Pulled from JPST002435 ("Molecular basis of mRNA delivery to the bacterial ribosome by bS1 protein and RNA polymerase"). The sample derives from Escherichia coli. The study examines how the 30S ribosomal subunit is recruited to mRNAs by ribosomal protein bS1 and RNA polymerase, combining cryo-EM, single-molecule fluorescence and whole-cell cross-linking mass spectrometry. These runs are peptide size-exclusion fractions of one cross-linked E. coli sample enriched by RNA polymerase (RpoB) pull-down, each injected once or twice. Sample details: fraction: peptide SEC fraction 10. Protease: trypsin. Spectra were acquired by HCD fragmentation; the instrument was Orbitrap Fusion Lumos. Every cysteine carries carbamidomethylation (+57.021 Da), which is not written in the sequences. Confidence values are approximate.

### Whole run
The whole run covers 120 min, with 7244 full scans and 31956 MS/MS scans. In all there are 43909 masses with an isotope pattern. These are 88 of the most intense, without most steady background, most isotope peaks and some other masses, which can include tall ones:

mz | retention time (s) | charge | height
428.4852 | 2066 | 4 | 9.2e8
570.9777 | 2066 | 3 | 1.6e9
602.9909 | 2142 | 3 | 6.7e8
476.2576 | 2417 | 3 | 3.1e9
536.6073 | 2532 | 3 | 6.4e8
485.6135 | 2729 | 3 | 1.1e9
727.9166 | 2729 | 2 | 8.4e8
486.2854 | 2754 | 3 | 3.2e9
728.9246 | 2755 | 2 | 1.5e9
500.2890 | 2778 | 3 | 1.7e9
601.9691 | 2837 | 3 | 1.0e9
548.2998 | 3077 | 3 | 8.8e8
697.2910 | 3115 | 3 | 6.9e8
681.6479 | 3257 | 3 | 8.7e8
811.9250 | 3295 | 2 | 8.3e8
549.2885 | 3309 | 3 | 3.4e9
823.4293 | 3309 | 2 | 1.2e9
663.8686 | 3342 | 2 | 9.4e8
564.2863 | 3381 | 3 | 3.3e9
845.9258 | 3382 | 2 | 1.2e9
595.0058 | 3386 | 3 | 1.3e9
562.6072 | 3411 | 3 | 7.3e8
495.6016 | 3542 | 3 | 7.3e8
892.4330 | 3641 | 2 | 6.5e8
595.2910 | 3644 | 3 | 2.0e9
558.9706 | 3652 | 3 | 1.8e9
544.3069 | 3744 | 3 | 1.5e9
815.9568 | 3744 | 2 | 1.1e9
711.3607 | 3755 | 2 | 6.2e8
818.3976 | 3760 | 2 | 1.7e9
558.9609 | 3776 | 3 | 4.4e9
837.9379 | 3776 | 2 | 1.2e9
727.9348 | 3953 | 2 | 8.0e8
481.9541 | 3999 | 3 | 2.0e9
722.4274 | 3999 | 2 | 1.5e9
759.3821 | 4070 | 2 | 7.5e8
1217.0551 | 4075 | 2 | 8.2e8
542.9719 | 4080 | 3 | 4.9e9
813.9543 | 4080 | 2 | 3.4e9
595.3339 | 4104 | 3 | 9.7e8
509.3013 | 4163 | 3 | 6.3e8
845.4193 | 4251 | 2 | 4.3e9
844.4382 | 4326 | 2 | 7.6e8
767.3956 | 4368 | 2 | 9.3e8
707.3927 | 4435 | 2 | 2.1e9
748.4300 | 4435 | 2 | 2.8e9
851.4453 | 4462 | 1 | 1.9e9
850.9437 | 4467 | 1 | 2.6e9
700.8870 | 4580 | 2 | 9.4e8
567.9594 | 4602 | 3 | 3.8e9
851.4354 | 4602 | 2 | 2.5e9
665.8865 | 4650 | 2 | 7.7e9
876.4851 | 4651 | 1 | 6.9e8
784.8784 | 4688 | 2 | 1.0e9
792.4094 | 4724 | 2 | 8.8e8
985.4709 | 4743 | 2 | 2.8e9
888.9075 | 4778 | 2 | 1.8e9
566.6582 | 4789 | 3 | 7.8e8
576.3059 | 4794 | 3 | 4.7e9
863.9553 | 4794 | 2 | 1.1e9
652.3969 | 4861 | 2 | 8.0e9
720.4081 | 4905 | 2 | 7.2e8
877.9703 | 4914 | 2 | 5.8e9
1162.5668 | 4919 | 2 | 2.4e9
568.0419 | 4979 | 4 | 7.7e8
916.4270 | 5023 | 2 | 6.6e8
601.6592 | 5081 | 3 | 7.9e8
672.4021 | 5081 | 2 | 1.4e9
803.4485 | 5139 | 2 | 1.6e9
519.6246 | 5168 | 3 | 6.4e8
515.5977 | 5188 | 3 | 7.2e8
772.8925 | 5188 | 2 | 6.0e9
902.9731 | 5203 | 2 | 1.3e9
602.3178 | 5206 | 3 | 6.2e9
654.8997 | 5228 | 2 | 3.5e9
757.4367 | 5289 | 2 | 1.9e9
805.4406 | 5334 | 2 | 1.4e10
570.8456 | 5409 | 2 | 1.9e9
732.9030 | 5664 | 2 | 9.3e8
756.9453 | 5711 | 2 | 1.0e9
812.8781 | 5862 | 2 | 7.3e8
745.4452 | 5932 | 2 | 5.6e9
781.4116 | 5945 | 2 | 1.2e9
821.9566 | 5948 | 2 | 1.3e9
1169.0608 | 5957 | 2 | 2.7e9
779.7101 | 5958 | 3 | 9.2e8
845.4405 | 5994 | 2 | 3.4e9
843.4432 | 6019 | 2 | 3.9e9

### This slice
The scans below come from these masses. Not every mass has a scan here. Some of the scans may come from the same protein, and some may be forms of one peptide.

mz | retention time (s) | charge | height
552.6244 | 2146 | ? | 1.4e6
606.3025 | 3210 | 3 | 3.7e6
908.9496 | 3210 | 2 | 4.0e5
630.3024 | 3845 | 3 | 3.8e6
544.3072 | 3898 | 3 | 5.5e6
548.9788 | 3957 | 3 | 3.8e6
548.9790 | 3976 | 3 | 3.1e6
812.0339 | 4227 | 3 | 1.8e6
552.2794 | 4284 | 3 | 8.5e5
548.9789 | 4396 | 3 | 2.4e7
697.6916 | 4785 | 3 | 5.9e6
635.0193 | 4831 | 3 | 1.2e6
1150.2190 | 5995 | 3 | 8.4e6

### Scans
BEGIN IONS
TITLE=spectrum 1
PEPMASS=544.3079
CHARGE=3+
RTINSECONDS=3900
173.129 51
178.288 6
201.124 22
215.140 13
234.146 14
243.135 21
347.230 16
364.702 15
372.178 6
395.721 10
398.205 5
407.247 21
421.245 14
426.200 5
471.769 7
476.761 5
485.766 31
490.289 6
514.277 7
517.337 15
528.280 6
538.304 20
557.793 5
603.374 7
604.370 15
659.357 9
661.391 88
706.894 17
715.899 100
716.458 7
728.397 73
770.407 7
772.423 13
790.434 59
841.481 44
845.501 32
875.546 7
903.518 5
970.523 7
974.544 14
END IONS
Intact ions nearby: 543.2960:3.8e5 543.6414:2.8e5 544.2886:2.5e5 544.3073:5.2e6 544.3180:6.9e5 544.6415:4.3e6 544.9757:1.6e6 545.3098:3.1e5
Assignments: [(234.146, "y(2) +SK"), (347.230, "y(3) +L"), (517.337, "y(5) +GI"), (604.370, "y(6) +S"), (661.391, "y(7) +G"), (790.434, "y(8) +E"), (395.721, "y(8)^2+"), (903.518, "y(9) +I"), (659.357, "y(12)^2+ +REE"), (715.899, "y(13)^2+ +L"), (201.124, "b(2) +SL"), (728.397, "b(6)"), (364.702, "b(6)^2+"), (841.481, "b(7) +I"), (421.245, "b(7)^2+"), (970.523, "b(8) +E"), (485.766, "b(8)^2+"), (514.277, "b(9)^2+ +G"), (557.793, "b(10)^2+ +S"), (706.894, "y(13)-H2O^2+"), (476.761, "b(8)-H2O^2+"), (173.129, "a(2)"), (538.304, "prec-H2O^3+"), (215.140, "internal-EI-CO"), (243.135, "internal-EI"), (372.178, "internal-EEI"), (528.280, "internal-LREE")]
What it could be:
* SLLREEIEGSGILSK: 0.99

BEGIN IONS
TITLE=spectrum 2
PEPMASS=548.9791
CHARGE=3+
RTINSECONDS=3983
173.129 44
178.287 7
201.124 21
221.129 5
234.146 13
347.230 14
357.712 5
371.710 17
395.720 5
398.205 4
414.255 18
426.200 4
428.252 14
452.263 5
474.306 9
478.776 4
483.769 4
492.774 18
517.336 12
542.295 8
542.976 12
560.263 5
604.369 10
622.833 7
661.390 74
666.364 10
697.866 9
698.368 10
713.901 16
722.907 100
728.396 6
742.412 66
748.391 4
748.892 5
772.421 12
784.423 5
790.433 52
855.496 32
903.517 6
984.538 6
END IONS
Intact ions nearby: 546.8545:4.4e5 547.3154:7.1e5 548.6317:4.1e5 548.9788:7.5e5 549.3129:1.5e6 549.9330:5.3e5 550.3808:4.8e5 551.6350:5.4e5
Assignments: [(234.146, "y(2) +SK"), (347.230, "y(3) +L"), (517.336, "y(5) +GI"), (604.369, "y(6) +S"), (661.390, "y(7) +G"), (790.433, "y(8) +E"), (395.720, "y(8)^2+"), (903.517, "y(9) +I"), (452.263, "y(9)^2+"), (666.364, "y(12)^2+ +RE[Methyl]E"), (722.907, "y(13)^2+ +L"), (201.124, "b(2) +SL"), (742.412, "b(6)"), (371.710, "b(6)^2+"), (855.496, "b(7) +I"), (428.252, "b(7)^2+"), (984.538, "b(8) +E"), (492.774, "b(8)^2+"), (772.421, "y(8)-H2O"), (713.901, "y(13)-H2O^2+"), (483.769, "b(8)-H2O^2+"), (173.129, "a(2)"), (542.976, "prec-H2O^3+"), (542.295, "internal-LRE[Methyl]E")]
What it could be:
* SLLRE[Methyl]EIEGSGILSK: 0.35
* SLLREE[Methyl]IEGSGILSK: 0.35
* SLLR[Methyl]EEIEGSGILSK: 0.20
Localization is not certain.

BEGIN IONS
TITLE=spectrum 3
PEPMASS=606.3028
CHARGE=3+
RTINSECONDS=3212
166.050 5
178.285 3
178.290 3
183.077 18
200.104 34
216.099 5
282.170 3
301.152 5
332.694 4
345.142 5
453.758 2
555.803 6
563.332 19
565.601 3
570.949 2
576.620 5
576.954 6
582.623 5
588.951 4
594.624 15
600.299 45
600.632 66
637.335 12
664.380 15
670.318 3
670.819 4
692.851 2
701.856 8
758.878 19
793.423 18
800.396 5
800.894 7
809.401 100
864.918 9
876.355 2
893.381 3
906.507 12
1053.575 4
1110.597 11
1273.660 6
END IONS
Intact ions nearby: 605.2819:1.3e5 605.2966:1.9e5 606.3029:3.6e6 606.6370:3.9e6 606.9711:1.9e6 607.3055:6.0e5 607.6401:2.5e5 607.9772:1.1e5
Assignments: [(563.332, "y(4)"), (282.170, "y(4)^2+"), (664.380, "y(5) +T"), (332.694, "y(5)^2+"), (793.423, "y(6) +E"), (906.507, "y(7) +L"), (453.758, "y(7)^2+"), (1053.575, "y(8) +F"), (1110.597, "y(9) +G"), (555.803, "y(9)^2+"), (1273.660, "y(10) +Y"), (637.335, "y(10)^2+"), (701.856, "y(11)^2+ +E"), (758.878, "y(12)^2+ +N"), (809.401, "y(13)^2+ +T"), (582.623, "y(14)^3+ +Q"), (200.104, "b(2) +AQ"), (301.152, "b(3) +T"), (692.851, "y(11)-H2O^2+"), (800.396, "y(13)-H2O^2+"), (800.894, "y(13)-NH3^2+"), (864.918, "y(14)-NH3^2+"), (183.077, "b(2)-NH3"), (893.381, "b(8)-H2O"), (600.299, "prec-H2O^3+"), (600.632, "prec-NH3^3+"), (216.099, "internal-TN"), (345.142, "internal-TNE")]
What it could be:
* AQTNEYGFLETPYRK: 0.99

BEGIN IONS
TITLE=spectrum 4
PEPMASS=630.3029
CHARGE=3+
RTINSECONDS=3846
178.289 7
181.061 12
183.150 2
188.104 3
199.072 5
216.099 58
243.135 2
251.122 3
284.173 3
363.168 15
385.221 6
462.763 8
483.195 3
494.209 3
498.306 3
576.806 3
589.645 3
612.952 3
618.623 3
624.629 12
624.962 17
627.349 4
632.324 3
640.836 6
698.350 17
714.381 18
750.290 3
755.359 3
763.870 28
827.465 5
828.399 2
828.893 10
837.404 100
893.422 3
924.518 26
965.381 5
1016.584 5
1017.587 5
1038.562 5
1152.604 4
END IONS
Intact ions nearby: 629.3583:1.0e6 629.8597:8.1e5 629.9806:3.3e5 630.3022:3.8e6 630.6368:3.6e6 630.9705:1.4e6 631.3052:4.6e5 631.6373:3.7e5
Assignments: [(284.173, "y(2) +HK"), (385.221, "y(3) +T"), (498.306, "y(4) +I"), (627.349, "y(5) +E"), (714.381, "y(6) +S"), (827.465, "y(7) +L"), (924.518, "y(8) +P"), (462.763, "y(8)^2+"), (1038.562, "y(9) +N"), (1152.604, "y(10) +N"), (576.806, "y(10)^2+"), (640.836, "y(11)^2+ +Q"), (698.350, "y(12)^2+ +D"), (763.870, "y(13)^2+ +M"), (837.404, "y(14)^2+ +F"), (216.099, "b(2) +SQ"), (363.168, "b(3) +F"), (494.209, "b(4) +M"), (965.381, "b(8)"), (632.324, "y(11)-NH3^2+"), (755.359, "y(13)-NH3^2+"), (828.399, "y(14)-H2O^2+"), (828.893, "y(14)-NH3^2+"), (199.072, "b(2)-NH3"), (188.104, "a(2)"), (624.629, "prec-NH3^3+"), (243.135, "internal-EI"), (624.962, "prec-NH3^3+ 13C")]
What it could be:
* SQFMDQNNPLSEITHK: 0.99

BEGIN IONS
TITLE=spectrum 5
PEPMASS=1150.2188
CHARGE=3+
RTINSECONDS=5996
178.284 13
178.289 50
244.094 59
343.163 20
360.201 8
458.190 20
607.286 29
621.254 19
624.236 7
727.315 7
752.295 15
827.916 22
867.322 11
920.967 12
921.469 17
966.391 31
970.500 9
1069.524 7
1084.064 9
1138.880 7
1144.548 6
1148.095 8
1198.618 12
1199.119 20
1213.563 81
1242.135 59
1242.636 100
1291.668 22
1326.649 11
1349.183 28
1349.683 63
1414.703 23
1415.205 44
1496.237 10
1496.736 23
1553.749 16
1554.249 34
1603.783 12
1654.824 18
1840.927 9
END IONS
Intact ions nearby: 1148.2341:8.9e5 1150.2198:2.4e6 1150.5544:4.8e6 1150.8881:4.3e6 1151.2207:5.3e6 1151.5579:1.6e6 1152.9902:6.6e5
Assignments: [(360.201, "y(3) +ANR"), (727.315, "y(6) +HDD"), (1213.563, "y(10)"), (607.286, "y(10)^2+"), (1326.649, "y(11) +I"), (1654.824, "y(15)"), (827.916, "y(15)^2+"), (1840.927, "y(17) +SV"), (920.967, "y(17)^2+"), (970.500, "y(18)^2+ +V"), (1084.064, "y(20)^2+ +QV"), (1148.095, "y(21)^2+ +Q"), (1198.618, "y(22)^2+ +T"), (1242.135, "y(23)^2+ +S"), (1291.668, "y(24)^2+ +V"), (1349.183, "y(25)^2+ +D"), (1414.703, "y(26)^2+ +M"), (1496.237, "y(27)^2+ +Y"), (1553.749, "y(28)^2+ +D"), (244.094, "b(2) +DQ"), (343.163, "b(3) +V"), (458.190, "b(4) +D"), (621.254, "b(5) +Y"), (752.295, "b(6) +M"), (867.322, "b(7) +D"), (966.391, "b(8) +V"), (1144.548, "prec-NH3^3+"), (921.469, "y(17)^2+ 13C"), (1199.119, "y(22)^2+ 13C"), (1242.636, "y(23)^2+ 13C"), (1349.683, "y(25)^2+ 13C"), (1415.205, "y(26)^2+ 13C"), (1496.736, "y(27)^2+ 13C"), (1554.249, "y(28)^2+ 13C")]
What it could be:
* DQVDYMDVSTQQVVSVGASLIPFLEHDDANR: 0.99

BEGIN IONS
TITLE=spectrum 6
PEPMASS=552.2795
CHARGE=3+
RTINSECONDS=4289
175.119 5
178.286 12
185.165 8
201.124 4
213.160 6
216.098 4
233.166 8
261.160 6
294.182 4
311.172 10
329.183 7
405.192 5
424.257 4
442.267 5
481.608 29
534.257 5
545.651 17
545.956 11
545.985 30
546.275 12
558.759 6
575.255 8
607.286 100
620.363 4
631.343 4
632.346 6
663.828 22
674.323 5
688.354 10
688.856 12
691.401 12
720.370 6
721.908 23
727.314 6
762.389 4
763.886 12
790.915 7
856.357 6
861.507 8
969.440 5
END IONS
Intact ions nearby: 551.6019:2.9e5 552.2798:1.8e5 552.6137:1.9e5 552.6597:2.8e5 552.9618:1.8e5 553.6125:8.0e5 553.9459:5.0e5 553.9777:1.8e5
Assignments: [(175.119, "y(1) +R"), (727.314, "y(6)"), (856.357, "y(7) +E"), (969.440, "y(8) +L"), (558.759, "y(9)^2+ +F"), (607.286, "y(10)^2+ +P"), (663.828, "y(11)^2+ +I"), (720.370, "y(12)^2+ +L"), (763.886, "y(13)^2+ +S"), (216.098, "b(3) +GAS"), (329.183, "b(4) +L"), (442.267, "b(5) +I"), (311.172, "b(4)-H2O"), (424.257, "b(5)-H2O"), (546.275, "prec-H2O^3+"), (201.124, "internal-SL"), (233.166, "internal-FL-CO"), (261.160, "internal-FL")]
What it could be:
* GASLIPFLEHDDANR: 0.99

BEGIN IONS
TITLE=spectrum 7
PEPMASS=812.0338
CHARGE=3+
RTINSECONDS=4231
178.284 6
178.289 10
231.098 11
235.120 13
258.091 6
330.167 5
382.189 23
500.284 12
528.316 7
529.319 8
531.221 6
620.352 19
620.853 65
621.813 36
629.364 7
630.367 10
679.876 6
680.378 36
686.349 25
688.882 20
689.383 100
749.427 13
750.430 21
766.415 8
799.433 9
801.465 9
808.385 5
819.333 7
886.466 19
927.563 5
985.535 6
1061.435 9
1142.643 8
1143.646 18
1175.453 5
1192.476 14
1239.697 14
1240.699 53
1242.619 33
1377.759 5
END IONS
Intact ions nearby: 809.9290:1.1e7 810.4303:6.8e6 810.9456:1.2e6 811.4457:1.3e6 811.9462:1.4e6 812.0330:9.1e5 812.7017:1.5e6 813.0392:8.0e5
Assignments: [(500.284, "y(4)"), (686.349, "y(6) +GE"), (799.433, "y(7) +L"), (886.466, "y(8) +S"), (985.535, "y(9) +V"), (1242.619, "y(11) +PC"), (621.813, "y(11)^2+"), (808.385, "y(14)^2+ +NQM"), (819.333, "b(7)"), (1061.435, "b(9) +NQ"), (1192.476, "b(10) +M"), (1175.453, "b(10)-NH3")]
What it could be:
* SN[Deamidated]QNTCINQMPCVSLGEPVER: 0.45
* SNQN[Deamidated]TCINQMPCVSLGEPVER: 0.35
* SNQ[Deamidated]NTCINQMPCVSLGEPVER: 0.10
Localization is not certain.

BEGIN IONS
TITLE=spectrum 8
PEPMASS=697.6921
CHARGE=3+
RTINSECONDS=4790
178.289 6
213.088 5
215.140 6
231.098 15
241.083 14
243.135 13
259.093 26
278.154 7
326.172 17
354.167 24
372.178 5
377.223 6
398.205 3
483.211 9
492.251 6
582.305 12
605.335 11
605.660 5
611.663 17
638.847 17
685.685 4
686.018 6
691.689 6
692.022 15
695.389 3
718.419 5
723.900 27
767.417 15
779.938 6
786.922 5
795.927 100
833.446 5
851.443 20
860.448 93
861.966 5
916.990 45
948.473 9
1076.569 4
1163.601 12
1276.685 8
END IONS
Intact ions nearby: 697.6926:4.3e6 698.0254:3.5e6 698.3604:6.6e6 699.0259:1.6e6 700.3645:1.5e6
Assignments: [(278.154, "y(2) +MK"), (377.223, "y(3) +V"), (492.251, "y(4) +D"), (605.335, "y(5) +I"), (718.419, "y(6) +I"), (833.446, "y(7) +D"), (948.473, "y(8) +D"), (1076.569, "y(9) +K"), (1163.601, "y(10) +S"), (582.305, "y(10)^2+"), (1276.685, "y(11) +L"), (638.847, "y(11)^2+"), (695.389, "y(12)^2+ +I"), (723.900, "y(13)^2+ +G"), (767.417, "y(14)^2+ +S"), (795.927, "y(15)^2+ +G"), (860.448, "y(16)^2+ +E"), (916.990, "y(17)^2+ +I"), (611.663, "y(17)^3+"), (259.093, "b(2) +EE"), (372.178, "b(3) +I"), (786.922, "y(15)-H2O^2+"), (851.443, "y(16)-H2O^2+"), (241.083, "b(2)-H2O"), (354.167, "b(3)-H2O"), (483.211, "b(4)-H2O"), (231.098, "a(2)"), (691.689, "prec-H2O^3+"), (692.022, "prec-NH3^3+"), (215.140, "internal-EI-CO"), (243.135, "internal-EI")]
What it could be:
* EEIEGSGILSKDDIIDVMK: 0.99

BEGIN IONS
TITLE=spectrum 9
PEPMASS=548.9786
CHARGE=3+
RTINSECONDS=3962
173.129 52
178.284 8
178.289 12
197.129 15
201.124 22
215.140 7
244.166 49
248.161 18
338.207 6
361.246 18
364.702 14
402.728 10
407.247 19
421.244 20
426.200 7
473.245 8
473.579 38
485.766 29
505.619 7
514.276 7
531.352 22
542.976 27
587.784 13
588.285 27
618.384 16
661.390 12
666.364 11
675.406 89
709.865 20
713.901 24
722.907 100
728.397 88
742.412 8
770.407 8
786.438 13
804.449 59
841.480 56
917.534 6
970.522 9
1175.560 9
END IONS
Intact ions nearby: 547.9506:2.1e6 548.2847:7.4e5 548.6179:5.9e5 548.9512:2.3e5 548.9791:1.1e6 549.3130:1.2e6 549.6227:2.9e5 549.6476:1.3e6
Assignments: none
What it could be: no reliable match

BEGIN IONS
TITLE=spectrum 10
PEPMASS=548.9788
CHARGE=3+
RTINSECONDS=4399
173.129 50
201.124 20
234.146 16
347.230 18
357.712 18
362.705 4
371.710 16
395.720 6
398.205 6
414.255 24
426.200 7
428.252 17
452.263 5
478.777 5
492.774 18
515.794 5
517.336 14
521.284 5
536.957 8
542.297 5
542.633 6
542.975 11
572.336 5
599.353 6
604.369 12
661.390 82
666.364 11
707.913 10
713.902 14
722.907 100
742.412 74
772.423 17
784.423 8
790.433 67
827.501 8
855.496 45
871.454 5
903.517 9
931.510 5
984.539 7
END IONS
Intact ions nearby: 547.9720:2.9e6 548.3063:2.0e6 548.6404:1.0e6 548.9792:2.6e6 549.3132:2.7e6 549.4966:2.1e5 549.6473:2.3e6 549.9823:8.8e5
Compared with scan 1, the neutral mass is about 14.01 Da heavier. Shared peaks include scan 1's y(2), y(3), y(5), y(6), y(7), y(8), y(8)^2+ and y(9). Shifted by that mass, divided by the ion's charge: that scan's b(6) to 742.412, b(6)^2+ to 371.710, b(7) to 855.496, b(7)^2+ to 428.252, b(8) to 984.539.
Assignments: [(234.146, "y(2) +SK"), (347.230, "y(3) +L"), (517.336, "y(5) +GI"), (604.369, "y(6) +S"), (661.390, "y(7) +G"), (790.433, "y(8) +E"), (395.720, "y(8)^2+"), (903.517, "y(9) +I"), (452.263, "y(9)^2+"), (666.364, "y(12)^2+ +REE[Methyl]"), (722.907, "y(13)^2+ +L"), (201.124, "b(2) +SL"), (599.353, "b(5) +LRE"), (742.412, "b(6) +E[Methyl]"), (371.710, "b(6)^2+"), (855.496, "b(7) +I"), (428.252, "b(7)^2+"), (984.539, "b(8) +E"), (492.774, "b(8)^2+"), (521.284, "b(9)^2+ +G"), (772.423, "y(8)-H2O"), (713.902, "y(13)-H2O^2+"), (362.705, "b(6)-H2O^2+"), (173.129, "a(2)"), (827.501, "a(7)"), (542.975, "prec-H2O^3+"), (542.297, "internal-LREE[Methyl]")]
What it could be:
* SLLREE[Methyl]IEGSGILSK: 0.80
* SLLRE[Methyl]EIEGSGILSK: 0.05
Localization is not certain.

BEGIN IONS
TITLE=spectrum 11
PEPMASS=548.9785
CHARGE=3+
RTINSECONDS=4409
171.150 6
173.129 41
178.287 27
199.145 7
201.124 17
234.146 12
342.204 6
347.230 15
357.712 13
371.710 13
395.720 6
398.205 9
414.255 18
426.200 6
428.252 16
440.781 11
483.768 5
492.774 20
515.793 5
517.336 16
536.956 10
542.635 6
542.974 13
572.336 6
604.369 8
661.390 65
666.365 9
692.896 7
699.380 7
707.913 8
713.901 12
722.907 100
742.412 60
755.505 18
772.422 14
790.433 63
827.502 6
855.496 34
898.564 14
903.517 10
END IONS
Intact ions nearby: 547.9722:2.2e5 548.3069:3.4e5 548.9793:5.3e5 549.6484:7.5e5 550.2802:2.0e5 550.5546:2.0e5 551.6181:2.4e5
Assignments: [(234.146, "y(2) +SK"), (347.230, "y(3) +L"), (517.336, "y(5) +GI"), (604.369, "y(6) +S"), (661.390, "y(7) +G"), (790.433, "y(8) +E"), (395.720, "y(8)^2+"), (903.517, "y(9) +I"), (666.365, "y(12)^2+ +RE[Methyl]E"), (722.907, "y(13)^2+ +L"), (201.124, "b(2) +SL"), (742.412, "b(6)"), (371.710, "b(6)^2+"), (855.496, "b(7) +I"), (428.252, "b(7)^2+"), (492.774, "b(8)^2+ +E"), (772.422, "y(8)-H2O"), (713.901, "y(13)-H2O^2+"), (483.768, "b(8)-H2O^2+"), (173.129, "a(2)"), (827.502, "a(7)"), (542.974, "prec-H2O^3+")]
What it could be:
* SLLRE[Methyl]EIEGSGILSK: 0.35
* SLLREE[Methyl]IEGSGILSK: 0.35
* SLLR[Methyl]EEIEGSGILSK: 0.20
Localization is not certain.

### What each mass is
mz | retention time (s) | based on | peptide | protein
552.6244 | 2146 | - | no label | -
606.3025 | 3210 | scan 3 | AQTNEYGFLETPYRK | rpoB
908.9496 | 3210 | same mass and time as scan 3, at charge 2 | AQTNEYGFLETPYRK | rpoB
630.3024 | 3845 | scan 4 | SQFMDQNNPLSEITHK | rpoB
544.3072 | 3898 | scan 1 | SLLREEIEGSGILSK | rpoB
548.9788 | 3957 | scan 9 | no label | -
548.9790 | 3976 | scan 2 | SLLRE[Methyl]EIEGSGILSK (site uncertain) | rpoB
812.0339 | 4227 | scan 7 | SN[Deamidated]QNTCINQMPCVSLGEPVER (site uncertain) | rpoB
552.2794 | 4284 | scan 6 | GASLIPFLEHDDANR | rpoB
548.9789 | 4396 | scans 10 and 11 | SLLREE[Methyl]IEGSGILSK (site uncertain) | rpoB
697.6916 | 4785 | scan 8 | EEIEGSGILSKDDIIDVMK | rpoB
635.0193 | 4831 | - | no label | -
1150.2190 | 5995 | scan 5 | DQVDYMDVSTQQVVSVGASLIPFLEHDDANR | rpoB

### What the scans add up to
- Scans 1, 2, 3, 4, 5, 6, 7, 8, 10 and 11: 7 peptides of DNA-directed RNA polymerase subunit beta (rpoB, P0A8V4). These scans cover residues 408-430, 512-527, 579-593, 648-678 and 759-779 of its 1342 residues.